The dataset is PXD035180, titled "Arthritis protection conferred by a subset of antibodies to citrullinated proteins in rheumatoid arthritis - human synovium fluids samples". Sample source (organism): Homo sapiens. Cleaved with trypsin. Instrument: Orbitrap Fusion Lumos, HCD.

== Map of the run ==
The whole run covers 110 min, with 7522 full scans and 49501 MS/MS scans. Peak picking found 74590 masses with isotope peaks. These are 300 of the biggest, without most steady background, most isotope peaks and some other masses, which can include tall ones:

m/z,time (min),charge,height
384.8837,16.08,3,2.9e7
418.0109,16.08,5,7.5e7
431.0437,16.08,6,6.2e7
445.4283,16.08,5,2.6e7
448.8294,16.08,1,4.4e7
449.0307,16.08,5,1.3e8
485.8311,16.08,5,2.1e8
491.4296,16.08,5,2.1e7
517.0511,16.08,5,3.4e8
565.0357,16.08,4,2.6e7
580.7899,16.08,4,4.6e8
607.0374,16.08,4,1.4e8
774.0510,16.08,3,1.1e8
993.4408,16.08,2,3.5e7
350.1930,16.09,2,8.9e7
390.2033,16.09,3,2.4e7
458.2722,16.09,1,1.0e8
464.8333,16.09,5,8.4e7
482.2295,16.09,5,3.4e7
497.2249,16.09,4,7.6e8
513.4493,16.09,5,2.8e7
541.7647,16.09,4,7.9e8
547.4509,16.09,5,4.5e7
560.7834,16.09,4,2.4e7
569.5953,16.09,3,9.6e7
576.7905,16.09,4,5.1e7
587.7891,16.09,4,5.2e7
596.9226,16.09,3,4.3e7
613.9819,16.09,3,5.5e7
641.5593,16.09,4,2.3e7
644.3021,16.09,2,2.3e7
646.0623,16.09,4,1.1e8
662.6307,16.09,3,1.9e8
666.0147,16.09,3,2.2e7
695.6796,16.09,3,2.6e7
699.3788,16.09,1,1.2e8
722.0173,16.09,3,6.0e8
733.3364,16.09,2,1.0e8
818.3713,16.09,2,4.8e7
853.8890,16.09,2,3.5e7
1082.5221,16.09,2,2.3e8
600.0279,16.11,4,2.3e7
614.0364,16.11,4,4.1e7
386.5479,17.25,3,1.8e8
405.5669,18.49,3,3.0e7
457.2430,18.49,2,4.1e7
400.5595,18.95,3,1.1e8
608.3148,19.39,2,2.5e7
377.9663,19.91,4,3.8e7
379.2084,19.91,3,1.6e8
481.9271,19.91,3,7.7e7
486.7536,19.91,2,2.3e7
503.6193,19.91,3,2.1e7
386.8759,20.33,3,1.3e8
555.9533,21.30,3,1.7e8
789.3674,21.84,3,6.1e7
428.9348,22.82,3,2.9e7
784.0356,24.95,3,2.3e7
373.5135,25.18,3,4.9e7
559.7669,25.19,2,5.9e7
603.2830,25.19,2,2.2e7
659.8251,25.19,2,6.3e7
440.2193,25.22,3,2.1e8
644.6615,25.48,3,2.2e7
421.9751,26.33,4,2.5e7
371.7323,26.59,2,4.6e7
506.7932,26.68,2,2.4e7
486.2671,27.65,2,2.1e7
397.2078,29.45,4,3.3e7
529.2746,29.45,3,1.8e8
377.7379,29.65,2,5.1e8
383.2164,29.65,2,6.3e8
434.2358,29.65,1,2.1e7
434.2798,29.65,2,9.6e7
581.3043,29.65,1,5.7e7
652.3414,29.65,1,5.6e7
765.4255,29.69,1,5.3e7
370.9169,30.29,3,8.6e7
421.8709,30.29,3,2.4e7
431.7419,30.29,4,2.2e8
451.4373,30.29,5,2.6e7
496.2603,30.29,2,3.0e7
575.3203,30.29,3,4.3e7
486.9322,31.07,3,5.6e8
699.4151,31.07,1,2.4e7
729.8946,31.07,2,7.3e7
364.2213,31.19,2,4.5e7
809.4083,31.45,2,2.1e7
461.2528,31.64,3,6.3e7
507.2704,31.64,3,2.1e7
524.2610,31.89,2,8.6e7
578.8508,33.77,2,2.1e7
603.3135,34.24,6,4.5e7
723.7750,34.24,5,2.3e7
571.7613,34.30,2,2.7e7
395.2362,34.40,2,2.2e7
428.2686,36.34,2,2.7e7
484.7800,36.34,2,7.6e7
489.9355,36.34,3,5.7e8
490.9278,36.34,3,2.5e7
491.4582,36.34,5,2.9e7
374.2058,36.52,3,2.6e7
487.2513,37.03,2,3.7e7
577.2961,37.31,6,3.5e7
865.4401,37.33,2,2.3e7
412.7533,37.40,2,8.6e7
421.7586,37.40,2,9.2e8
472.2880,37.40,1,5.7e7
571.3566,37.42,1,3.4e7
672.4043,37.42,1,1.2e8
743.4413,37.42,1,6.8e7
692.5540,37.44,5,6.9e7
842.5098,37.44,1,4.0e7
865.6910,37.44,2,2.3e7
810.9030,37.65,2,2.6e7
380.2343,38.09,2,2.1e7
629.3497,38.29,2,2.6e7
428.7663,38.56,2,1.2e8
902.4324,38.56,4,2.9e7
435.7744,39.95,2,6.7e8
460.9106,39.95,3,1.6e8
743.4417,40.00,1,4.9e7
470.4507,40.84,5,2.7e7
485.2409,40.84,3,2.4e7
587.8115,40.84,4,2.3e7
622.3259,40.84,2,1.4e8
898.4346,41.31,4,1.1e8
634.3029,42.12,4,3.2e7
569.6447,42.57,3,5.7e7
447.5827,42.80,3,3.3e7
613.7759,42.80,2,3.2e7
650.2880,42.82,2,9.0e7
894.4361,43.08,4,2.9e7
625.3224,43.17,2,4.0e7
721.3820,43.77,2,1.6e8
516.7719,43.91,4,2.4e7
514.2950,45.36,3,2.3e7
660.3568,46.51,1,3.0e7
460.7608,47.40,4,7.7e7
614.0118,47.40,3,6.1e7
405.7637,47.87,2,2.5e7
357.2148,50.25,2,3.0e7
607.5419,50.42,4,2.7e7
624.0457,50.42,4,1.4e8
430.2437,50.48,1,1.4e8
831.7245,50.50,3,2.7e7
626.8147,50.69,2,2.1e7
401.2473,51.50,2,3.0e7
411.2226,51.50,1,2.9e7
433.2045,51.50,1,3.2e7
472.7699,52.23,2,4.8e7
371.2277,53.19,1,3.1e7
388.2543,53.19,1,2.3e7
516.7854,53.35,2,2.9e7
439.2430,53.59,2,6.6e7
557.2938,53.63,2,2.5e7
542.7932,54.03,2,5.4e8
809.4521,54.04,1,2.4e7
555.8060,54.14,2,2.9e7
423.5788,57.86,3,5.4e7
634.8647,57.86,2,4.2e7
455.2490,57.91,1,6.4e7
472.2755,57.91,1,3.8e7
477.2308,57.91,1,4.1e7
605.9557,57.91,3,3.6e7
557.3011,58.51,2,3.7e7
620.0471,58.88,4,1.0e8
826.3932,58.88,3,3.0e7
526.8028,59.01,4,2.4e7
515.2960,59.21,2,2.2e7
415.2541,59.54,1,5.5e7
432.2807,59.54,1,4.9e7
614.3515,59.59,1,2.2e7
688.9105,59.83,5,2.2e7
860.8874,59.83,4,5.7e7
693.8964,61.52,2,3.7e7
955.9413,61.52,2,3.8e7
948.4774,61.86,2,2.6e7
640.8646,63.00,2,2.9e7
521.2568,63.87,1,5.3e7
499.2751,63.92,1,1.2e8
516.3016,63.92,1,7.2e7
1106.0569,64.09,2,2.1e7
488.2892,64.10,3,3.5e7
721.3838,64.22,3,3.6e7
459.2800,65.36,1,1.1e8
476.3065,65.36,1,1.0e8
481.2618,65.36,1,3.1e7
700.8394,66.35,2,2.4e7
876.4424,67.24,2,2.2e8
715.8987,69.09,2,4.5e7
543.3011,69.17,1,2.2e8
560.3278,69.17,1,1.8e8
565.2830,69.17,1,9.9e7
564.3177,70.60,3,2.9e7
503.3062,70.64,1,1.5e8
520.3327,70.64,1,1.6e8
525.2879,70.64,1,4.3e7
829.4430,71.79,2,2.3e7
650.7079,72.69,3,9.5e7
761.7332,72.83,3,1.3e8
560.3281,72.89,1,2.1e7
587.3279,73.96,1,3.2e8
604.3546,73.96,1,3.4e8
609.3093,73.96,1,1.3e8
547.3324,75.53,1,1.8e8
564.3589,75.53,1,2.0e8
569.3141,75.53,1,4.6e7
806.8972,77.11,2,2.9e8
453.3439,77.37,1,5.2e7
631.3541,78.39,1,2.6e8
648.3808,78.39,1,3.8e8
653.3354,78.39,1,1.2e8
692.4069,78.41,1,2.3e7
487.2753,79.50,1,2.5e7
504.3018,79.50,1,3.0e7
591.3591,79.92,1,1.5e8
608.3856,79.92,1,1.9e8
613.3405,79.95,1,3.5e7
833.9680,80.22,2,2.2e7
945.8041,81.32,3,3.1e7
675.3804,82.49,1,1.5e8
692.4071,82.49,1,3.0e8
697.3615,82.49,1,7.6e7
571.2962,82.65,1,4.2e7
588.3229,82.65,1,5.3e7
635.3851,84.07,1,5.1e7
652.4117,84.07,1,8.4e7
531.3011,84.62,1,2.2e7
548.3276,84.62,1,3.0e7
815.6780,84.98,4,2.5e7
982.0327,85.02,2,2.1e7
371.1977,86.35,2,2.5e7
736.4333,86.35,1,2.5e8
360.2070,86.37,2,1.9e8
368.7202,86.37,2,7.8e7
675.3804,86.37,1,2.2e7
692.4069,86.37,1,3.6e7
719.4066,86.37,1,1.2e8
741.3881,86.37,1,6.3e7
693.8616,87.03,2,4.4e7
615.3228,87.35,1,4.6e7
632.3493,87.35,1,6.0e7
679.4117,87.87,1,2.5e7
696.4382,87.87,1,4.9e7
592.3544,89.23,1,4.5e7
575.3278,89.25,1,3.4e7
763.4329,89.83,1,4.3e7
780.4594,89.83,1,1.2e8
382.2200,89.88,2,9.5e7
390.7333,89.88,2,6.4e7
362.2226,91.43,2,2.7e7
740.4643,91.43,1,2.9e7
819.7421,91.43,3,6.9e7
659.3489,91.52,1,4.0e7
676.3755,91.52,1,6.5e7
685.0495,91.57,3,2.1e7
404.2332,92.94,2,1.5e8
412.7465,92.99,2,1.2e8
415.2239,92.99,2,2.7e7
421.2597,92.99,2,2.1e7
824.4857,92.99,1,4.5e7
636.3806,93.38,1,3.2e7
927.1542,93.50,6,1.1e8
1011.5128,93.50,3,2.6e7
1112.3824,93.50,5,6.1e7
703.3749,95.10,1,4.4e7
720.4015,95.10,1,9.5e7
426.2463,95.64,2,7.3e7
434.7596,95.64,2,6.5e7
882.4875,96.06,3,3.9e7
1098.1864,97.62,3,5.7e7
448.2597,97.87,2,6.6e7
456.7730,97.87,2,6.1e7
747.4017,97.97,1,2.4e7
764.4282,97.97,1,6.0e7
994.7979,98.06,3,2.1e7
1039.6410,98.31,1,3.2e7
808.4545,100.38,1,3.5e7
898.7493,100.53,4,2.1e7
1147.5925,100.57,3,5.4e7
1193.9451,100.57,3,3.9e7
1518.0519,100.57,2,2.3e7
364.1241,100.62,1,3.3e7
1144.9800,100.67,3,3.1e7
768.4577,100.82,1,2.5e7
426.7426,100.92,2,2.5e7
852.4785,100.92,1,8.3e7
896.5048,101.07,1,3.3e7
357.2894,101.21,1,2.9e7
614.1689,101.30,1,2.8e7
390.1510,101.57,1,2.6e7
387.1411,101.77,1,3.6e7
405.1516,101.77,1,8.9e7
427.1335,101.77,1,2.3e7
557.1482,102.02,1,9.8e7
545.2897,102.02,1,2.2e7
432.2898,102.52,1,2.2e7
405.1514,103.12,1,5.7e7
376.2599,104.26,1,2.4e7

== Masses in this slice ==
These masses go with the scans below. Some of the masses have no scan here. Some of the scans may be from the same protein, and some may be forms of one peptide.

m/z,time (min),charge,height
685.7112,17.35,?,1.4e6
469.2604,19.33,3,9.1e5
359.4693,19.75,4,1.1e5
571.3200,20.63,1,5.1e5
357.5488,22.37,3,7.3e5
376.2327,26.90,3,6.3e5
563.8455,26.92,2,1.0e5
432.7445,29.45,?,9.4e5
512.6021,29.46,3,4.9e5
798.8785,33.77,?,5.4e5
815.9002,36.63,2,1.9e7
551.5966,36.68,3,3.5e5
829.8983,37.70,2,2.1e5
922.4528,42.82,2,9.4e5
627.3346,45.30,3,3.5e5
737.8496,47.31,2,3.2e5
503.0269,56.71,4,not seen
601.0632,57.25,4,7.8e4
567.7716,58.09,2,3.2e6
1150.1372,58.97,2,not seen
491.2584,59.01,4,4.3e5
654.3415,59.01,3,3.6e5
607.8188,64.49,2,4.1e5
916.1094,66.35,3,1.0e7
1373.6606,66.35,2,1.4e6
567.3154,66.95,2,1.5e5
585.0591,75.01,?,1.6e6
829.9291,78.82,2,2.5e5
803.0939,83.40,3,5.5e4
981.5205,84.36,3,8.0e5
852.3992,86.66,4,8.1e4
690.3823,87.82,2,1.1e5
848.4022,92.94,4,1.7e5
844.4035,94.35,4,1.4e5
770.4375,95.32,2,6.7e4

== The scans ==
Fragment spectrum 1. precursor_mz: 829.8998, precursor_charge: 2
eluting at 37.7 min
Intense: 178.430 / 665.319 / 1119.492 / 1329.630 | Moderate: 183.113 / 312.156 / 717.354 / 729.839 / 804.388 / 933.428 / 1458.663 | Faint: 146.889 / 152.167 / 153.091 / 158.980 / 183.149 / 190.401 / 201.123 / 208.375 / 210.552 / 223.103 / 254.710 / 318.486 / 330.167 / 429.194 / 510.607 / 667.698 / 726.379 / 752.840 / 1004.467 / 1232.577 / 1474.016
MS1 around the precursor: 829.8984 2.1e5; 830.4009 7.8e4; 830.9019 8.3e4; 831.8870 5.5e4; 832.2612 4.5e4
Labelled peaks: b2-H2O (183.113); b2 (201.123); b3-H2O (312.156); b3 (330.167); y12 2+ (665.319); y6 (717.354); y13 2+ (729.839); y7 (804.388); y8 (933.428); y9 (1004.467); y10 (1119.492); y11 (1232.577); y12 (1329.630); y13 (1458.663)
Top candidate: VTEPIS(fo)AESGEQVER
Estimated confidence: very likely
Protein: Apolipoprotein L1 (APOL1, O14791)

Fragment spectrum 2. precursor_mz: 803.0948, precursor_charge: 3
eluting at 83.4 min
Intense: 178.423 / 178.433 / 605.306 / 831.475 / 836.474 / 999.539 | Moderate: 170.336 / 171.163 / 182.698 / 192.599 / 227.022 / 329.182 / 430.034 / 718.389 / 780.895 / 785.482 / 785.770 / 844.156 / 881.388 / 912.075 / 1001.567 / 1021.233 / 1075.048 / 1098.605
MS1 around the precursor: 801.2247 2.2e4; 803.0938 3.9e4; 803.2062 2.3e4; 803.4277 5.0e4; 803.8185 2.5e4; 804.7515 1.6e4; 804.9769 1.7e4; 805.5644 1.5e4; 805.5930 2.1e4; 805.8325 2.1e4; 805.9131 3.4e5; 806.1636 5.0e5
Labelled peaks: b3 (329.182); y7 (836.474); y8 (999.539); y9 (1098.605)
Top candidate: ISQLYKQASGTMVYGLFMLQK at M+1
Estimated confidence: toss-up
Protein: Myeloid cell nuclear differentiation antigen (MNDA, P41218), if the peptide is right

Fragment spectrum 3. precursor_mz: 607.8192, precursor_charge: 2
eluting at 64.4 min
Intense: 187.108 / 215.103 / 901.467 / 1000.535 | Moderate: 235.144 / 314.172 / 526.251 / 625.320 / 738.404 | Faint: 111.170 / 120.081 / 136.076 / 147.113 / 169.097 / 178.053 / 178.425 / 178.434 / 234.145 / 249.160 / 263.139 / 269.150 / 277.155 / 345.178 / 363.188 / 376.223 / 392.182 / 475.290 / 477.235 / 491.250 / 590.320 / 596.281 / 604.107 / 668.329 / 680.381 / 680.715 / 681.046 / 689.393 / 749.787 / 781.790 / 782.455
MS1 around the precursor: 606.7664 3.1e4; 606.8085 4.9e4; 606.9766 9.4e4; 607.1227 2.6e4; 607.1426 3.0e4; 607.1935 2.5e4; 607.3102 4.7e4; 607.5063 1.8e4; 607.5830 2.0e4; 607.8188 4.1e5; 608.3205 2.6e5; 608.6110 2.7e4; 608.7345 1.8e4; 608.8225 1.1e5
Labelled peaks: imm. Y (136.076); y1 (147.113); a2 (187.108); b2 (215.103); y2 (234.145); VY-CO internal (235.144); YL-CO internal (249.160); VY internal (263.139); YL internal (277.155); b3 (314.172); y3-H2O (345.178); y3 (363.188); VYL internal (376.223); VYE internal (392.182); VVYL internal (475.290); b4 (477.235); y4 (526.251); b5 (590.320); y5 (625.320); b6 (689.393); y6 (738.404); y7 (901.467); y8 (1000.535)
Top candidate: DVVYLVYESK
Estimated confidence: near certain
Protein: Apolipoprotein L1 (APOL1, O14791)

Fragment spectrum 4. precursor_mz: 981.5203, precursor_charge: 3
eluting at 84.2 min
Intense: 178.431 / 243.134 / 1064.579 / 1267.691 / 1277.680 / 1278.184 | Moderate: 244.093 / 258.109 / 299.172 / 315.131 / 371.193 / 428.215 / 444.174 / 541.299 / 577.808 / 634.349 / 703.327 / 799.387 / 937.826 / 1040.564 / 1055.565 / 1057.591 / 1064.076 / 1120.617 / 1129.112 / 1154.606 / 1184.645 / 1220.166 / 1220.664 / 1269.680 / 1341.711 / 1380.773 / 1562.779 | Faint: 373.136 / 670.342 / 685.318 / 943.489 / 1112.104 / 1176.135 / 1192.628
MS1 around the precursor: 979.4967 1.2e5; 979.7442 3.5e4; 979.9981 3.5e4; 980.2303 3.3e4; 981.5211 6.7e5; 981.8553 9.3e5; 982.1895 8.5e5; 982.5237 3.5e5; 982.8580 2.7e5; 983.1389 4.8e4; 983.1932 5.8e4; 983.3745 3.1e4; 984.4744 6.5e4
Labelled peaks: y2-H2O (243.134); DQ internal (244.093); QE internal (258.109); b3 (299.172); QAD internal (315.131); y3-H2O (371.193); DQE internal (373.136); b4 (428.215); ADQE internal (444.174); b5 (541.299); b10 2+ (577.808); b11 2+ (634.349); b6 (670.342); y6-H2O (685.318); y6 (703.327); b7 (799.387); b16 2+ (943.489); b9 (1040.564); b18-NH3 2+ (1055.565); y9 (1057.591); b18 2+ (1064.076); b18 2+ isotope (1064.579); b19-NH3 2+ (1112.104); b19 2+ (1120.617); b10 (1154.606); b20-NH3 2+ (1176.135); b20 2+ (1184.645); y20-H2O 2+ (1192.628); b21 2+ (1220.166); y10 (1220.664); b11 (1267.691); b22 2+ (1277.680); b22 2+ isotope (1278.184); b23 2+ (1341.711); b12 (1380.773); y13 (1562.779)
Top candidate: VAQELEEKLNILNNNYKILQADQEL
Estimated confidence: near certain
Protein: Apolipoprotein L1 (APOL1, O14791)

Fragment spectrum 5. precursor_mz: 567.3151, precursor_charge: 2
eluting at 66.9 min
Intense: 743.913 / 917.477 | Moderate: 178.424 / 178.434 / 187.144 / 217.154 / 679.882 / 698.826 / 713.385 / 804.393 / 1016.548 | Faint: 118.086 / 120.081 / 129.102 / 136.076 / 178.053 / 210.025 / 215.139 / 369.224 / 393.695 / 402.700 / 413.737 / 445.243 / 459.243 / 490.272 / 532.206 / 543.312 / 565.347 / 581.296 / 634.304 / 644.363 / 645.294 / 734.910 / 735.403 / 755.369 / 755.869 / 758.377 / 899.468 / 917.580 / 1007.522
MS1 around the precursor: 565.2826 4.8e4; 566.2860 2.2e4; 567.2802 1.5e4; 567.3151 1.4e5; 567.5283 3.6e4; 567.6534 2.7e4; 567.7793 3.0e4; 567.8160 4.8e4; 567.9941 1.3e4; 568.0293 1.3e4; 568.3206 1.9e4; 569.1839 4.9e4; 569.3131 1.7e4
Labelled peaks: y1 (118.086); LT-CO internal (187.144); LT internal (215.139); y2 (217.154); b7-H2O 2+ (393.695); b7 2+ (402.700); b8 2+ (459.243); y4 (490.272); b5 (543.312); b6 (644.363); b7 (804.393); b8-H2O (899.468); b8 (917.477); b9 (1016.548)
Top candidate: KDVSLTC(cam)LVV
Estimated confidence: near certain

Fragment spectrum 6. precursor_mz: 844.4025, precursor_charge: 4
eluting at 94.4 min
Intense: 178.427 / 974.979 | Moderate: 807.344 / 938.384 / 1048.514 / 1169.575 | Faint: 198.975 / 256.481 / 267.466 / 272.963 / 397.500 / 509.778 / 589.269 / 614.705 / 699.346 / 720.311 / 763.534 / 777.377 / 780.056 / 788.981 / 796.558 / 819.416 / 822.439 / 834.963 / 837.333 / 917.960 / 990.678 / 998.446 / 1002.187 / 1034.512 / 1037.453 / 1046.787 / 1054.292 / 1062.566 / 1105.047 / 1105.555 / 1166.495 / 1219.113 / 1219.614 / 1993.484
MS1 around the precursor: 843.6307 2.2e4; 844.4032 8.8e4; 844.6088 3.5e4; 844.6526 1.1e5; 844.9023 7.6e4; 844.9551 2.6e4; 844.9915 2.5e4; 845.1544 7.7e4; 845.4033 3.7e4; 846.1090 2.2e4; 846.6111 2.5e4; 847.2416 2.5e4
Labelled peaks: b9 2+ (509.778); y5 (589.269); b18 3+ (699.346); y6 (720.311); b20 3+ (780.056); y7 (807.344); b16 2+ (917.960); y8 (938.384); b17 2+ (974.979); y9 (1037.453); b18 2+ (1048.514); b19 2+ (1105.047); b19 2+ isotope (1105.555); y10 (1166.495); b20 2+ (1169.575); b21 2+ (1219.113); b21 2+ isotope (1219.614)
Top candidate: GRFPLYNLGFGHNVDFNFLEVMSMENNGR
Estimated confidence: very likely
Protein: Inter-alpha-trypsin inhibitor heavy chain H1 (ITIH1, P19827)

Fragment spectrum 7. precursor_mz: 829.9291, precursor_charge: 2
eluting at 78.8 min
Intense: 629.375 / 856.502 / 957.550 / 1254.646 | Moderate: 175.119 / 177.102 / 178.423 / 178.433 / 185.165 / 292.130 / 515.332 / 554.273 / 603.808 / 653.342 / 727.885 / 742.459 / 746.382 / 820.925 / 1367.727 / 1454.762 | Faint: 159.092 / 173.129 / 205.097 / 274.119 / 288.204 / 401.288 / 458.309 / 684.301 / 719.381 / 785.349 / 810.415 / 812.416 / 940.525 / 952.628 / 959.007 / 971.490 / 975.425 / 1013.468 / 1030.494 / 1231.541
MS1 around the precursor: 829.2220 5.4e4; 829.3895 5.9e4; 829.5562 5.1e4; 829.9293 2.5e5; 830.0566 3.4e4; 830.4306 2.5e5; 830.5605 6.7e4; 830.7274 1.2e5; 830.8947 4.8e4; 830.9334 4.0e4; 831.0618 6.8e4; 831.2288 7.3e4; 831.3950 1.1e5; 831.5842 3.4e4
Labelled peaks: y1 (175.119); a2 (177.102); b2 (205.097); b3-H2O (274.119); y2 (288.204); b3 (292.130); y3 (401.288); y4 (458.309); y5 (515.332); y6 (629.375); b7-H2O (684.301); y14 2+ (727.885); y7 (742.459); b8-H2O (785.349); prec-H2O 2+ (820.925); y8 (856.502); y9-NH3 (940.525); y9 (957.550); b10-NH3 (1013.468); b10 (1030.494); y12 (1254.646); y13 (1367.727); y14 (1454.762)
Top candidate: GFSLD(-h2o)EATNLNGGLLR
Estimated confidence: toss-up
Other contenders: GFSLDE(-h2o)ATNLNGGLLR (long shot)
These differ only in where the modification sits.
Protein: Inter-alpha-trypsin inhibitor heavy chain H1 (ITIH1, P19827)

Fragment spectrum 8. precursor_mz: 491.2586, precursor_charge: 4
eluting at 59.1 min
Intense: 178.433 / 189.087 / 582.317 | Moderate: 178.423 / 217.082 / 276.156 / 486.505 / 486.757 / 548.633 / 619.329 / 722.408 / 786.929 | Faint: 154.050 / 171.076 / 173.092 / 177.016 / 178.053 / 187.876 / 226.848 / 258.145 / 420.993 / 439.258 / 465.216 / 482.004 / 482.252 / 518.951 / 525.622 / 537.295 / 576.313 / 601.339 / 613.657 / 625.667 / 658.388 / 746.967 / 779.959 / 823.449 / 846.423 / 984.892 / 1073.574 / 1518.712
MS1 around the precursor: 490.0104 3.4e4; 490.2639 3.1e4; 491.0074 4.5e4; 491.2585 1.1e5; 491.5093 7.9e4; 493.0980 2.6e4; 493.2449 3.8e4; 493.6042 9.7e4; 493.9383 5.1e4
Labelled peaks: TA internal (173.092); a2 (189.087); b2 (217.082); y2-H2O (258.145); y2 (276.156); prec-H2O 4+ (486.505); prec-H2O 4+ isotope (486.757); y9 2+ (537.295); y14 3+ (548.633); y15 3+ (582.317); y10 2+ (601.339); y12 2+ (722.408); y13 2+ (786.929); y7 (846.423)
Top candidate: SETAEELKKVAQELEEK at M+1
Estimated confidence: near certain
Protein: Apolipoprotein L1 (APOL1, O14791)

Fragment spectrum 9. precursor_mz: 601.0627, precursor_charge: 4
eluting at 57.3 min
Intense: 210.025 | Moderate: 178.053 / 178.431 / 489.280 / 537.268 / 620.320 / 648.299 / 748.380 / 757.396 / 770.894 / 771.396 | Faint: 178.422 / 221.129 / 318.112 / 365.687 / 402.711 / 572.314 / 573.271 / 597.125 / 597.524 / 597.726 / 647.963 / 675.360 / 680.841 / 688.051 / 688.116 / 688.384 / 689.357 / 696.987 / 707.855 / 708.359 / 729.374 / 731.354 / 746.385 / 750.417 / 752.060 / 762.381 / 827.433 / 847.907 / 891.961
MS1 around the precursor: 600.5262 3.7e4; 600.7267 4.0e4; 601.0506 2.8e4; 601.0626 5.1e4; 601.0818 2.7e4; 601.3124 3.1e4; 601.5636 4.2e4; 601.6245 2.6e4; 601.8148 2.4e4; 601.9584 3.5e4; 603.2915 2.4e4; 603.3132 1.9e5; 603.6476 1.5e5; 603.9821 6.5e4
Labelled peaks: a2 (221.129); y6-H2O 2+ (365.687); y4 (489.280); y5 (620.320); b12 2+ (689.357); y6-NH3 (731.354); y6 (748.380); y19 3+ (752.060); b13-NH3 2+ (762.381); b13 2+ (770.894); b13 2+ isotope (771.396); b14 2+ (827.433)
Top candidate: FTISRDNSKNTLYLQMNSLR
Estimated confidence: very likely
Protein: Immunoglobulin heavy variable 3-30-5 (IGHV3-30-5, P0DP03) (or a close relative)

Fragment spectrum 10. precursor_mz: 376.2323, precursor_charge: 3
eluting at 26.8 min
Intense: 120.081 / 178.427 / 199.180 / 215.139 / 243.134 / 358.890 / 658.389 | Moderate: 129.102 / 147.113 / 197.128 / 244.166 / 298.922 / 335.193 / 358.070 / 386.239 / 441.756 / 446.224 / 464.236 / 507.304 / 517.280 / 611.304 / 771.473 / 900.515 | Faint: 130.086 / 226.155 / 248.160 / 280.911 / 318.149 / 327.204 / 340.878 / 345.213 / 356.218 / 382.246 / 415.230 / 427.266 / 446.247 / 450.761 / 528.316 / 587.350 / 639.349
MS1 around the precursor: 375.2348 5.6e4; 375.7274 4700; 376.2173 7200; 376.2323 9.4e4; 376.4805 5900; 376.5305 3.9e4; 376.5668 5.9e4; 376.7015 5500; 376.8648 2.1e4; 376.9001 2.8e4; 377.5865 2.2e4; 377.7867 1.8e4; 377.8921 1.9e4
Labelled peaks: y1-H2O (129.102); y1-NH3 (130.086); y1 (147.113); a2 (199.180); y2-H2O (226.155); y2 (244.166); y3-H2O (327.204); y3 (345.213); b3 (356.218); y7 2+ (386.239); ANKT internal (415.230); IANK internal (427.266); y8-H2O 2+ (441.756); y8 2+ (450.761); y9 2+ (507.304); y5 (587.350); y6 (658.389); y7 (771.473); y8 (900.515)
Top candidate: IIEIANKTPK
Estimated confidence: near certain
Protein: Myeloid cell nuclear differentiation antigen (MNDA, P41218)
Probable second peptide in the scan: KM(ox)GLAFESTK, charge 3, m/z 376.53; its peaks: y2 (248.160); y3 (335.193); b4 (446.247); y4 (464.236); b5 (517.280); y5 (611.304)

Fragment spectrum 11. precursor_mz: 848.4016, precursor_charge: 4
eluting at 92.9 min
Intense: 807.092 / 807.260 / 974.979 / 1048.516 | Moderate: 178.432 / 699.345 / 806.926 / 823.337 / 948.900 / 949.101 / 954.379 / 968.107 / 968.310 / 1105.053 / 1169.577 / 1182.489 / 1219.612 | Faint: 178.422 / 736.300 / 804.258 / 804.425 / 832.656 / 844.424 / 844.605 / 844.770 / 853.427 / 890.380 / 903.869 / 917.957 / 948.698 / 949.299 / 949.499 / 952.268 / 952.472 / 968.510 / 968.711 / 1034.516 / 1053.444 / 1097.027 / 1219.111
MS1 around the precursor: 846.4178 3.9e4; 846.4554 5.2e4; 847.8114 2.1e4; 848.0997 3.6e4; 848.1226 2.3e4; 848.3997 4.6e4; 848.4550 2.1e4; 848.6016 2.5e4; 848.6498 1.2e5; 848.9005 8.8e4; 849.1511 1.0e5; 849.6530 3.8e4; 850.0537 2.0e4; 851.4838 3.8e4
Compared with scan 6, the neutral mass is about 16.00 Da heavier. Shared peaks include that scan's b16 2+, b17 2+, b18 2+, b18 3+, b19 2+, b20 2+ and b21 2+. Moved by the same mass: that scan's y6 to 736.300, y7 to 823.337, y8 to 954.379, y9 to 1053.444, y10 to 1182.489.
Labelled peaks: b18 3+ (699.345); y6 (736.300); y7 (823.337); b15 2+ (844.424); y8-CH4SO (890.380); b16 2+ (917.957); y8 (954.379); b17 2+ (974.979); b18 2+ (1048.516); y9 (1053.444); b19 2+ (1105.053); b20 2+ (1169.577); y10 (1182.489); b21 2+ (1219.111); b21 2+ isotope (1219.612)
Top candidate: GRFPLYNLGFGHNVDFNFLEVMSM(ox)ENNGR
Estimated confidence: very likely
Protein: Inter-alpha-trypsin inhibitor heavy chain H1 (ITIH1, P19827)

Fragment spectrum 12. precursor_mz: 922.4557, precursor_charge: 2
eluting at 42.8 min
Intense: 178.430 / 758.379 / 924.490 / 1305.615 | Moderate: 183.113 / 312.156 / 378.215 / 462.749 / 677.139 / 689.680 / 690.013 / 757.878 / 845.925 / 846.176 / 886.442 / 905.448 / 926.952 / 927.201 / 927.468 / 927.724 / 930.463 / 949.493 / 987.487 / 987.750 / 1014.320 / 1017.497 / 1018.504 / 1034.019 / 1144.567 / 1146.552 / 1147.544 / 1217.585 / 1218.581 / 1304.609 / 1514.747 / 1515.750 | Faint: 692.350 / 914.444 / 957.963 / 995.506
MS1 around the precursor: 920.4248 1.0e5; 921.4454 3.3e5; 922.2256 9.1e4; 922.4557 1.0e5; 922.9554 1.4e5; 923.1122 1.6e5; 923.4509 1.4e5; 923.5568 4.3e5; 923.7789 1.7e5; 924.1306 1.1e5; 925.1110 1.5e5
Relative to scan 1, the neutral mass is about 185.11 Da heavier. Moved by the same mass, divided by the ion's charge: that scan's y10 to 1304.609 (y12 here), y12 to 1514.747 (y14 here), y12 2+ to 757.878 (y14 2+ here).
Labelled peaks: b2-H2O (183.113); b3-H2O (312.156); y14 2+ (757.878); b9 (914.444); y8 (930.463); y9 (1017.497); y9 isotope (1018.504); y10 (1146.552); y11 (1217.585); y12 (1304.609); y14 (1514.747)
Top candidate: VTEPISAESGEQVERVN
Estimated confidence: very likely
Protein: Apolipoprotein L1 (APOL1, O14791)

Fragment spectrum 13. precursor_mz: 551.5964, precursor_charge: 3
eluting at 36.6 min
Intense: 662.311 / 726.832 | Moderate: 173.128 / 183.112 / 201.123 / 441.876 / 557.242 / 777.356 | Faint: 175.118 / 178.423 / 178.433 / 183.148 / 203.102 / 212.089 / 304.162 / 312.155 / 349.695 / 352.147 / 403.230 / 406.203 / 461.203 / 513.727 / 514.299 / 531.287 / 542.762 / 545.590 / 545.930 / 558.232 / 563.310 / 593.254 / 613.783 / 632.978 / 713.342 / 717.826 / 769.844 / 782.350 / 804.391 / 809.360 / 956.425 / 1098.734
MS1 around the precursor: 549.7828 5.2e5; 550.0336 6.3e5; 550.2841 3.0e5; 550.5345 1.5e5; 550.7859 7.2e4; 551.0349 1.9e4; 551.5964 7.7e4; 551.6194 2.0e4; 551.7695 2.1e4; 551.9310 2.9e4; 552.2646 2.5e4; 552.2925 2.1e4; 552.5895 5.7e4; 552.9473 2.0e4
Against scan 1, this peptide measures about 6.02 Da lighter. Recurring here: scan 1's b2 and y7. Shifted by that mass, divided by the ion's charge: scan 1's y12 2+ to 662.311, y13 2+ to 726.832.
Labelled peaks: a2 (173.128); y1 (175.118); b2-H2O (183.112); b2 (201.123); y2 (304.162); b3-H2O (312.155); y3 (403.230); y12 3+ (441.876); y9 2+ (513.727); y4 (531.287); prec-H2O 3+ (545.590); prec-H2O 3+ isotope (545.930); y10 2+ (557.242); y11 2+ (613.783); y12 2+ (662.311); y13-H2O 2+ (717.826); y13 2+ (726.832); y14 2+ (777.356); y7 (804.391)
Top candidate: VTEPISAESGEQVER plus a sodium ion in place of a proton (+21.982 Da), site not determined
Estimated confidence: very likely
Protein: Apolipoprotein L1 (APOL1, O14791)

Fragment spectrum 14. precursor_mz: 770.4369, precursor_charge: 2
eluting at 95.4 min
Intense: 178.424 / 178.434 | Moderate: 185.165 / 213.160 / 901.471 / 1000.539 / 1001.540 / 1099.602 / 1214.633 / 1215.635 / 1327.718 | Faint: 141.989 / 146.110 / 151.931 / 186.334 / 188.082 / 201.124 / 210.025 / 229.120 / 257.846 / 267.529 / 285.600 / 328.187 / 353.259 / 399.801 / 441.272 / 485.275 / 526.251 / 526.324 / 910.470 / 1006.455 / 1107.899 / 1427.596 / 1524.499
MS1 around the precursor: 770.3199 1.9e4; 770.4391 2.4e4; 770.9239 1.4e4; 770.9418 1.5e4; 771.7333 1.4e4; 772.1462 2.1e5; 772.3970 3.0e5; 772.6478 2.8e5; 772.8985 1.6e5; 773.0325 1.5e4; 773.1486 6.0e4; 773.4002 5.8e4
Against scan 3, the neutral mass is about 325.24 Da heavier. Shared peaks include scan 3's y4, y7 and y8.
Labelled peaks: a2 (185.165); b2 (213.160); VLD internal (328.187); b4 (441.272); y4 (526.251); y7 (901.471); y8 (1000.539); y8 isotope (1001.540); y9 (1099.602); y10 (1214.633); y10 isotope (1215.635); y11 (1327.718)
Top candidate: LVLDVVYLVYESK
Estimated confidence: near certain
Protein: Apolipoprotein L1 (APOL1, O14791)

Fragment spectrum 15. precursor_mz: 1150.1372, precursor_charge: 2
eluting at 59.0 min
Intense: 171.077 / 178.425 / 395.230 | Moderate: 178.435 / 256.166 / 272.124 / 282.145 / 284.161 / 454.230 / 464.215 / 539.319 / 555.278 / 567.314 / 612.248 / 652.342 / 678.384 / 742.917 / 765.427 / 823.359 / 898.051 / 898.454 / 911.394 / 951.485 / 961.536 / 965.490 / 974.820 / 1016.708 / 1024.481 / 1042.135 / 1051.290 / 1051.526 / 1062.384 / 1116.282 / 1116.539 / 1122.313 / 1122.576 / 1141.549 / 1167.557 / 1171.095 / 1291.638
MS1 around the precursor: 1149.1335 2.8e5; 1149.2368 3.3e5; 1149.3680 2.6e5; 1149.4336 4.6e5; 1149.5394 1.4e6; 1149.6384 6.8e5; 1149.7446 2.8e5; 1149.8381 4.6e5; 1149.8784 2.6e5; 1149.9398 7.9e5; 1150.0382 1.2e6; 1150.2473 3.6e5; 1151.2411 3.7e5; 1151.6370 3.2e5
Labelled peaks: none made
Top candidate: no reliable match

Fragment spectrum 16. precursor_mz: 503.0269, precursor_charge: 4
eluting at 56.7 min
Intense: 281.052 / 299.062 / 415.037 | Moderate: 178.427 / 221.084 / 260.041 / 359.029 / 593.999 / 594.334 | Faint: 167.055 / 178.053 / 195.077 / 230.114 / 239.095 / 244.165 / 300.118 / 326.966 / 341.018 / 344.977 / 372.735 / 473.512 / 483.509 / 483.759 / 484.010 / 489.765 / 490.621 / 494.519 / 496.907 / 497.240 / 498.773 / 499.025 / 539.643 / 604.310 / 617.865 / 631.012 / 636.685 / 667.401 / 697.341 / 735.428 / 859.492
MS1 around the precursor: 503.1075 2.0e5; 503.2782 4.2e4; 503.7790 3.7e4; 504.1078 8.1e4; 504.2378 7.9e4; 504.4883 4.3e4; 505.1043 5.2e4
Labelled peaks: b2 (230.114); y6 2+ (372.735); y12 3+ (490.621); prec-NH3 4+ (498.773); prec-NH3 4+ isotope (499.025); y13 3+ (539.643); y14 3+ (593.999); y14 3+ isotope (594.334); y15 3+ (636.685); y12 2+ (735.428); y7 (859.492)
Top candidate: TQYFHVKVFDINLKEK
Estimated confidence: very likely
Protein: Myeloid cell nuclear differentiation antigen (MNDA, P41218)

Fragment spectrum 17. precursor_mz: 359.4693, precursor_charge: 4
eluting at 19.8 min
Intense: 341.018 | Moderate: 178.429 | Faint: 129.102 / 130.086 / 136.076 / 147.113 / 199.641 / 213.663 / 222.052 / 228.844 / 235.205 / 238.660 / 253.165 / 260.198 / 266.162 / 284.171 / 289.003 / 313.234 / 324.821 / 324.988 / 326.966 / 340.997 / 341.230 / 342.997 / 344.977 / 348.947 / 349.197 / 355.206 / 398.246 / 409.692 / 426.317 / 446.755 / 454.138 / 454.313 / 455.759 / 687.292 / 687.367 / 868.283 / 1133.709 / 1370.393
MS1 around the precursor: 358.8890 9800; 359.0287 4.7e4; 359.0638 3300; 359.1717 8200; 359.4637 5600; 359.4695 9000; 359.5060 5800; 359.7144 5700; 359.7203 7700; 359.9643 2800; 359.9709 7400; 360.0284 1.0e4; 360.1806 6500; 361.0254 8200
Labelled peaks: y1-H2O (129.102); y1-NH3 (130.086); y1 (147.113); b2-NH3 (253.165); y2-H2O (266.162); y2 (284.171); a3 (313.234); b3 (341.230); y7 2+ (398.246); a4 (426.317); y8-H2O 2+ (446.755); b4 (454.313); y8 2+ (455.759)
Top candidate: LRALADGVQKVHK
Estimated confidence: very likely
Protein: Apolipoprotein L1 (APOL1, O14791)

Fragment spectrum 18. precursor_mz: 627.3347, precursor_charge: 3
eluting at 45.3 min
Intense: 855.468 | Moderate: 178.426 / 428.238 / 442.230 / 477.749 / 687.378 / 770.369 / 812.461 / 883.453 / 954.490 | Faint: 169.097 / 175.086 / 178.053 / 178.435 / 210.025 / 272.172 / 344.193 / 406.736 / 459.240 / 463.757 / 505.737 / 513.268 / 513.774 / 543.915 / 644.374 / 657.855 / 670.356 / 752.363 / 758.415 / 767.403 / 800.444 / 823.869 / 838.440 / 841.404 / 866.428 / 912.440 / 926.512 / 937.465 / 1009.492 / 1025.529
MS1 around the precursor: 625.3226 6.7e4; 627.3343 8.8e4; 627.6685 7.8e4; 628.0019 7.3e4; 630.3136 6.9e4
Labelled peaks: AP internal (169.097); y6 2+ (344.193); y8 2+ (428.238); y9 2+ (463.757); y6-NH3 (670.356); y6 (687.378); b7-H2O (752.363); y7 (758.415); b7 (770.369); y8-NH3 (838.440); y8 (855.468); b8-NH3 (866.428); b8 (883.453); y9 (926.512); b9-NH3 (937.465); b9 (954.490); b10 (1025.529)
Top candidate: INQEEVGLAAPAPTAR(cit)NK
Estimated confidence: long shot
Protein: Myeloid cell nuclear differentiation antigen (MNDA, P41218), if the peptide is right

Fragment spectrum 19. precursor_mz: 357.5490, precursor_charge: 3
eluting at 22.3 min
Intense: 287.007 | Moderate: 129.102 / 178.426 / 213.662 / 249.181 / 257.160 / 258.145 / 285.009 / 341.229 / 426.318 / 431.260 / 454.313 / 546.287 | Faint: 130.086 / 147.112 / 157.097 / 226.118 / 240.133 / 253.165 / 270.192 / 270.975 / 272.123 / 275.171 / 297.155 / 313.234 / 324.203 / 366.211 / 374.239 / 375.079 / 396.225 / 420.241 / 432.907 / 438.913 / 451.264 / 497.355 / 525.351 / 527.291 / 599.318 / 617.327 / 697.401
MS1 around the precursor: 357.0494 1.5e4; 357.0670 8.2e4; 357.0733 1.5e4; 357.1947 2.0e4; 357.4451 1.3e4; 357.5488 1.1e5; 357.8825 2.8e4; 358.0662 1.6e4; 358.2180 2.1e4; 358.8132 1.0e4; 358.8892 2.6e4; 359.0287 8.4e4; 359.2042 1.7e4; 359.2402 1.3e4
Against scan 17, the neutral mass is about 364.22 Da lighter. The peaks in common include scan 17's b3, b4 and y1.
Labelled peaks: y1-H2O (129.102); y1-NH3 (130.086); y1 (147.112); b2-NH3 (253.165); y2-H2O (257.160); y2-NH3 (258.145); b2 (270.192); DGV internal (272.123); y2 (275.171); a3 (313.234); b3-NH3 (324.203); b3 (341.229); y3 (374.239); a4 (426.318); y4 (431.260); b4 (454.313); a5 (497.355); b5 (525.351); y5 (546.287); y6-H2O (599.318); y6 (617.327); b7 (697.401)
Top candidate: LRALADGVQK
Estimated confidence: near certain
Protein: Apolipoprotein L1 (APOL1, O14791)

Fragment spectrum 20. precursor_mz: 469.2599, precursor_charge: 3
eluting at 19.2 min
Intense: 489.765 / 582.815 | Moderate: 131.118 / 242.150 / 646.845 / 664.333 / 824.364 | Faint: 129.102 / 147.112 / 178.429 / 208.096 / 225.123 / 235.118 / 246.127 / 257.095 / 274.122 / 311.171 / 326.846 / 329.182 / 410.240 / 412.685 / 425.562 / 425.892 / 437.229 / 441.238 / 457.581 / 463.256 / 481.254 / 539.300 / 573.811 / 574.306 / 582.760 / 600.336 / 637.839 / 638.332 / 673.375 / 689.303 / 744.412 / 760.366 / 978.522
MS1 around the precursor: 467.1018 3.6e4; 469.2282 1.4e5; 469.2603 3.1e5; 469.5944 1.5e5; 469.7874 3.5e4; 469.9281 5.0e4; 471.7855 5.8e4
Labelled peaks: b2-NH3 (225.123); PH internal (235.118); b2 (242.150); b3-H2O (311.171); b3 (329.182); b4-H2O (410.240); b9-H2O 2+ (437.229); y8 2+ (441.238); prec-H2O 3+ (463.256); y9-NH3 2+ (481.254); y9 2+ (489.765); y10 2+ (539.300); y11-H2O 2+ (573.811); y11-NH3 2+ (574.306); y11 2+ (582.815); y12-H2O 2+ (637.839); y12-NH3 2+ (638.332); y12 2+ (646.845); y6 (673.375); y7 (744.412); y9 (978.522)
Top candidate: LQSVPHASASRPR
Estimated confidence: near certain
Protein: Apolipoprotein L1 (APOL1, O14791)

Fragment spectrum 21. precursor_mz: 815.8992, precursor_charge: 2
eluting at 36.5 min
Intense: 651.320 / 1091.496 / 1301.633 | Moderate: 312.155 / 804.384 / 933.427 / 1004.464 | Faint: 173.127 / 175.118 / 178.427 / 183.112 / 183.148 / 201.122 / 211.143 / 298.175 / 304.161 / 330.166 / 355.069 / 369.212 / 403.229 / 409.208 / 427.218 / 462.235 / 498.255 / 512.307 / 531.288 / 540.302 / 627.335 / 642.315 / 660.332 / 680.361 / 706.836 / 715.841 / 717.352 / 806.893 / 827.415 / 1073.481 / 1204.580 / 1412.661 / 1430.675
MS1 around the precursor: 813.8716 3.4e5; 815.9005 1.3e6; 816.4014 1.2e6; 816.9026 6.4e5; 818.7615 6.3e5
Relative to scan 13, the neutral mass is about 21.98 Da lighter. Recurring here: scan 13's b2, y1, y2, y3, y4 and y7. Moved by the same mass, divided by the ion's charge: scan 13's y12 2+ to 651.320, y13 2+ to 715.841.
Labelled peaks: a2 (173.127); y1 (175.118); b2-H2O (183.112); PI-CO internal (183.148); b2 (201.122); PI internal (211.143); PIS internal (298.175); y2 (304.161); b3-H2O (312.155); b3 (330.166); PISA internal (369.212); y3 (403.229); b4-H2O (409.208); b4 (427.218); PISAE internal (498.255); a5 (512.307); y4 (531.288); b5 (540.302); b6 (627.335); y5-H2O (642.315); y12 2+ (651.320); y5 (660.332); b7-H2O (680.361); y13-H2O 2+ (706.836); y13 2+ (715.841); y6 (717.352); y7 (804.384); prec-H2O 2+ (806.893); b8 (827.415); y8 (933.427); y9 (1004.464); y10-H2O (1073.481); y10 (1091.496); y11 (1204.580); y12 (1301.633); y13-H2O (1412.661); y13 (1430.675)
Top candidate: VTEPISAESGEQVER
Estimated confidence: near certain
Protein: Apolipoprotein L1 (APOL1, O14791)

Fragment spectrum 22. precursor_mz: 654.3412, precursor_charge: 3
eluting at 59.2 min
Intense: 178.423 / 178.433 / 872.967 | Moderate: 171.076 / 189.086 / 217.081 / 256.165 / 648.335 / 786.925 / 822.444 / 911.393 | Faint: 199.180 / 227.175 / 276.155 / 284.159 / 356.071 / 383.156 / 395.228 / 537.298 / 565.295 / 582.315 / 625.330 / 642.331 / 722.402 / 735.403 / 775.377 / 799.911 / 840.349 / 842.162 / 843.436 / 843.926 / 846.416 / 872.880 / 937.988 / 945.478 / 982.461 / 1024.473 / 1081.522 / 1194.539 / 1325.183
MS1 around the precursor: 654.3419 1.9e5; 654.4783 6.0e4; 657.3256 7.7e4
Labelled peaks: a2 (189.086); b2 (217.081); y2 (276.155); y9 2+ (537.298); y15 3+ (582.315); y16 3+ (625.330); prec-H2O 3+ (648.335); y12 2+ (722.402); y6 (775.377); y13 2+ (786.925); y14 2+ (822.444); b15 2+ (843.436); y7 (846.416); y15 2+ (872.967); y8 (945.478)
Top candidate: SETAEELKKVAQELEEK
Estimated confidence: near certain
Protein: Apolipoprotein L1 (APOL1, O14791)

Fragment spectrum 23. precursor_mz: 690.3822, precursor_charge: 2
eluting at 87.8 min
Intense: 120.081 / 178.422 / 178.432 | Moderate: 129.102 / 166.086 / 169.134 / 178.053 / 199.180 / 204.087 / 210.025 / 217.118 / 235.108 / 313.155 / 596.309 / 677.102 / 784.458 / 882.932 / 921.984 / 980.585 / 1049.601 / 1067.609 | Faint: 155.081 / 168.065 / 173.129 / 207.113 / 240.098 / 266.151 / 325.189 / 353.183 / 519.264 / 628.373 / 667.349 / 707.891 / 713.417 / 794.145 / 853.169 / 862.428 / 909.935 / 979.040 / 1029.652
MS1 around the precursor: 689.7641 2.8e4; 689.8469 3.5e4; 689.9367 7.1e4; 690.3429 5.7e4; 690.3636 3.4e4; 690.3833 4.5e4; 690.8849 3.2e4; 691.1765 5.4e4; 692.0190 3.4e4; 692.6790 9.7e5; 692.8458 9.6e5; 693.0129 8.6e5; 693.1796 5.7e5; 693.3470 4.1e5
Labelled peaks: imm. F (120.081); a2 (129.102); y1 (166.086); y2 (313.155); y5 (596.309); y6 (667.349); b7 (713.417); b8 (784.458); b10 (980.585); b11-H2O (1049.601); b11 (1067.609)
Top candidate: GVKLTDVAPVSFF
Estimated confidence: very likely
Protein: Apolipoprotein L1 (APOL1, O14791)

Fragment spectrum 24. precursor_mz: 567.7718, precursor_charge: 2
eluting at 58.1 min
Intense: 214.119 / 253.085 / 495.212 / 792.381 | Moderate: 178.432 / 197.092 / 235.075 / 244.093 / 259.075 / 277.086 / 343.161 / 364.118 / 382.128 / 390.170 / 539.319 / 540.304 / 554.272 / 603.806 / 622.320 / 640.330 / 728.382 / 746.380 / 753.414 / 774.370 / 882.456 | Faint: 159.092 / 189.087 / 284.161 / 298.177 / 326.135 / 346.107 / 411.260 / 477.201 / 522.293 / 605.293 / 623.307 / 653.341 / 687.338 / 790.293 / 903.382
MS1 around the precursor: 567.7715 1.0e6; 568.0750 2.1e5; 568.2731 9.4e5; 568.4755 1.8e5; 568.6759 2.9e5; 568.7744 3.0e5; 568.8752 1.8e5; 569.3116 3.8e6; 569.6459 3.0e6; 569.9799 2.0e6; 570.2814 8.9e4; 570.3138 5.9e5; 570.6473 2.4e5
Labelled peaks: y2-CH4SO (189.087); b2-NH3 (197.092); b2 (214.119); y2-H2O (235.075); NE internal (244.093); y2 (253.085); EM(ox)-H2O internal (259.075); EM(ox) internal (277.086); PSI internal (298.177); b3-NH3 (326.135); b3 (343.161); y3-H2O (364.118); y3 (382.128); LEM(ox) internal (390.170); PSIL internal (411.260); y4-H2O (477.201); y4 (495.212); PSILE internal (540.304); b6-H2O (622.320); b6-NH3 (623.307); b6 (640.330); PSILEM(ox) internal (687.338); y7-CH4SO (728.382); b7 (753.414); y7-H2O (774.370); y7 (792.381); b8 (882.456)
Top candidate: VNEPSILEM(ox)S
Estimated confidence: near certain
Protein: Apolipoprotein L1 (APOL1, O14791)

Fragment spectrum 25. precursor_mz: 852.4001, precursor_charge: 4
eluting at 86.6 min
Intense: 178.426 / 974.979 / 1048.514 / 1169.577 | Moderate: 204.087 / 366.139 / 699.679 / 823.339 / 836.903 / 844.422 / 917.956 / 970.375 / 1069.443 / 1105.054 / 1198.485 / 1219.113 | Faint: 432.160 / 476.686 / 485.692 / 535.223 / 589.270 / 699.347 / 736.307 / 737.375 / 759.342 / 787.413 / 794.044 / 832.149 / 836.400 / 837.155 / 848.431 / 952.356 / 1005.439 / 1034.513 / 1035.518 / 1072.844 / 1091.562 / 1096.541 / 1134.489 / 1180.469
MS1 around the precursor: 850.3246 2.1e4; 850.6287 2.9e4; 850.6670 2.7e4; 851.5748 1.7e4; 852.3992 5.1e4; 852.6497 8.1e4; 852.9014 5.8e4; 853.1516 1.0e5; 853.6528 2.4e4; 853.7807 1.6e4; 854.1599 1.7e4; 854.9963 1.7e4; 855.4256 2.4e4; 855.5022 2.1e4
Relative to scan 11, this peptide measures about 15.99 Da heavier. Shared peaks include scan 11's b17 2+, b18 2+, b18 3+, b19 2+, b20 2+, b21 2+, y6 and y7. Shifted by that mass: scan 11's y8 to 970.375, y9 to 1069.443, y10 to 1198.485.
Labelled peaks: y8-H2O 2+ (476.686); y8 2+ (485.692); y9 2+ (535.223); y5 (589.270); b18 3+ (699.347); b18 3+ isotope (699.679); y6 (736.307); b13 2+ (737.375); y7-CH4SO (759.342); y7 (823.339); prec-CH4SO 4+ (836.400); b15 2+ (844.422); b16 2+ (917.956); y8-H2O (952.356); y8 (970.375); b17 2+ (974.979); y9-CH4SO (1005.439); b18 2+ (1048.514); y9 (1069.443); b19-NH3 2+ (1096.541); b19 2+ (1105.054); y10-CH4SO (1134.489); b20 2+ (1169.577); y10-H2O (1180.469); y10 (1198.485); b21 2+ (1219.113)
Top candidate: GRFPLYNLGFGHNVDFNFLEVM(ox)SM(ox)ENNGR
Estimated confidence: very likely
Protein: Inter-alpha-trypsin inhibitor heavy chain H1 (ITIH1, P19827)

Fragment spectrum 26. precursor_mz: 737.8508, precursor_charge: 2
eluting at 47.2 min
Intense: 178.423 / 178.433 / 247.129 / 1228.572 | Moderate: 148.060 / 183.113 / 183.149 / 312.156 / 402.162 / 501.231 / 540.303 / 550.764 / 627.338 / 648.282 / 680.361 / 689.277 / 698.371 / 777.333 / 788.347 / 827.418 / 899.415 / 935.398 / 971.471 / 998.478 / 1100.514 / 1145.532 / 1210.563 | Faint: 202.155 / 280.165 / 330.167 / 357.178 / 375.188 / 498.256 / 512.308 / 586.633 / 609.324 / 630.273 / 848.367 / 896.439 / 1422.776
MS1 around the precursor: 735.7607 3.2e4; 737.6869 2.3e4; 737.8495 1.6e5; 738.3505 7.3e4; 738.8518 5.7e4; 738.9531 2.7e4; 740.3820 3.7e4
Against scan 21, this peptide measures about 156.10 Da lighter. The peaks in common include scan 21's b3, b5, b6 and b8. Shifted by that mass: scan 21's y2 to 148.060 (y1 here), y3 to 247.129 (y2 here), y4 to 375.188 (y3 here), y7 to 648.282 (y6 here), y8 to 777.333 (y7 here).
Labelled peaks: y1 (148.060); b2-H2O (183.113); y2 (247.129); b3-H2O (312.156); b3 (330.167); y3-H2O (357.178); y3 (375.188); SGEQ internal (402.162); PISAE internal (498.256); a5 (512.308); b5 (540.303); b6-H2O (609.324); b6 (627.338); y6-H2O (630.273); y6 (648.282); b7-H2O (680.361); b7 (698.371); y7 (777.333); b8 (827.418); y8 (848.367); b9-H2O (896.439); y9 (935.398); b10 (971.471); b11 (1100.514); y11 (1145.532); b12-H2O (1210.563); b12 (1228.572)
Top candidate: VTEPISAESGEQVE
Estimated confidence: near certain
Protein: Apolipoprotein L1 (APOL1, O14791)

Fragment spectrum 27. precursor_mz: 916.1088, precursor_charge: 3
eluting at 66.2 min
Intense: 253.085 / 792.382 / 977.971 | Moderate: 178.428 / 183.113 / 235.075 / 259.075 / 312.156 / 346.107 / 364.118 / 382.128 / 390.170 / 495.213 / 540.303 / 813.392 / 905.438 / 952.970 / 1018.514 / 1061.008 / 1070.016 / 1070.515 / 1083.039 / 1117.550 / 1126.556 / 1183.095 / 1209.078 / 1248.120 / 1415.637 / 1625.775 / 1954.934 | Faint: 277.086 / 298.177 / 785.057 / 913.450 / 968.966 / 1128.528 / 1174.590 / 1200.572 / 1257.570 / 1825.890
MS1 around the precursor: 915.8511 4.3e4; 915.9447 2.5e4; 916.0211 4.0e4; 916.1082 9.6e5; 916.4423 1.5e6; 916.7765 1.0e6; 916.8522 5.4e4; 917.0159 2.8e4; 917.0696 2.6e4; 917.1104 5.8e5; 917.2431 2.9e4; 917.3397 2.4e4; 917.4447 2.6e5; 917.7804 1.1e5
Compared with scan 24, the neutral mass is about 1611.78 Da heavier. The peaks in common include that scan's y2, y3, y4 and y7. Shifted by that mass: that scan's b2 to 1825.890 (b17 here), b3 to 1954.934 (b18 here).
Labelled peaks: b2-H2O (183.113); y2-H2O (235.075); y2 (253.085); EM(ox)-H2O internal (259.075); EM(ox) internal (277.086); PIS internal (298.177); b3-H2O (312.156); y3-H2O (364.118); y3 (382.128); LEM(ox) internal (390.170); y4 (495.213); b5 (540.303); y7 (792.382); b17 2+ (913.450); b18-H2O 2+ (968.966); b18 2+ (977.971); b20-H2O 2+ (1061.008); b20 2+ (1070.016); b20 2+ isotope (1070.515); b21-H2O 2+ (1117.550); b21 2+ (1126.556); b22-NH3 2+ (1174.590); b22 2+ (1183.095); y22-NH3 2+ (1200.572); y22 2+ (1209.078); b17 (1825.890); b18 (1954.934)
Top candidate: VTEPISAESGEQVERVNEPSILEM(ox)S
Estimated confidence: very likely
Protein: Apolipoprotein L1 (APOL1, O14791)

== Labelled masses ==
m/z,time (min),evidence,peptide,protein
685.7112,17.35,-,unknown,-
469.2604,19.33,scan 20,LQSVPHASASRPR,APOL1
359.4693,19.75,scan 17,LRALADGVQKVHK,APOL1
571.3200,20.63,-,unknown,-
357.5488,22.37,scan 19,LRALADGVQK,APOL1
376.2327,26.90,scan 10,IIEIANKTPK,MNDA
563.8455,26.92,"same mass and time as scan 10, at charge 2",IIEIANKTPK,MNDA
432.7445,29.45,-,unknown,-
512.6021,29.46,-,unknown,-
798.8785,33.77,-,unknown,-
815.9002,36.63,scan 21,VTEPISAESGEQVER,APOL1
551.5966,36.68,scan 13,"VTEPISAESGEQVER, carrying a sodium ion in place of a proton (+21.982 Da) at an undetermined site",APOL1
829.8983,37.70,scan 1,VTEPIS(fo)AESGEQVER,APOL1
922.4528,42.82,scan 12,VTEPISAESGEQVERVN,APOL1
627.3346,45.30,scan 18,INQEEVGLAAPAPTAR(cit)NK (only a guess),"MNDA, if the peptide is right"
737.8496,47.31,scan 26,VTEPISAESGEQVE,APOL1
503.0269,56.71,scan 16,TQYFHVKVFDINLKEK,MNDA
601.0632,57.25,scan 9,FTISRDNSKNTLYLQMNSLR,IGHV3-30-5 (or a close relative)
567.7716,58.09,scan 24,VNEPSILEM(ox)S,APOL1
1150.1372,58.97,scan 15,unknown,-
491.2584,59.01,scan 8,SETAEELKKVAQELEEK at M+1,APOL1
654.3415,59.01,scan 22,SETAEELKKVAQELEEK,APOL1
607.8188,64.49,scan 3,DVVYLVYESK,APOL1
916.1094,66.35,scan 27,VTEPISAESGEQVERVNEPSILEM(ox)S,APOL1
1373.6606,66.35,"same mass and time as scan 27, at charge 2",VTEPISAESGEQVERVNEPSILEM(ox)S,APOL1
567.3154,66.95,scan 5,KDVSLTC(cam)LVV,-
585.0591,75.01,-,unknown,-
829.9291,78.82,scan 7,GFSLD(-h2o)EATNLNGGLLR (site uncertain),ITIH1
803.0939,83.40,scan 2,ISQLYKQASGTMVYGLFMLQK at M+1 (uncertain),"MNDA, if the peptide is right"
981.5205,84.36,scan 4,VAQELEEKLNILNNNYKILQADQEL,APOL1
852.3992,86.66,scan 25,GRFPLYNLGFGHNVDFNFLEVM(ox)SM(ox)ENNGR,ITIH1
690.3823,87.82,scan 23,GVKLTDVAPVSFF,APOL1
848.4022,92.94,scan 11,GRFPLYNLGFGHNVDFNFLEVMSM(ox)ENNGR,ITIH1
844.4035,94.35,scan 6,GRFPLYNLGFGHNVDFNFLEVMSMENNGR,ITIH1
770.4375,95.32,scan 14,LVLDVVYLVYESK,APOL1

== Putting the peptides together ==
- Scans 1, 3, 4, 8, 12, 13, 14, 17, 19, 20, 21, 22, 23, 24, 26 and 27: 13 peptides of Apolipoprotein L1 (APOL1, O14791). These scans cover residues 158-170, 293-330, 332-357 and 365-398 of its 398 residues.
- Scans 6, 7, 11 and 25: 2 peptides of Inter-alpha-trypsin inhibitor heavy chain H1 (ITIH1, P19827). These scans cover residues 361-376 and 426-454 of its 911 residues.
- Scans 10 and 16: 2 peptides of Myeloid cell nuclear differentiation antigen (MNDA, P41218). These scans cover residues 244-259 and 299-308 of its 407 residues. Scans 2 and 18 may belong here too.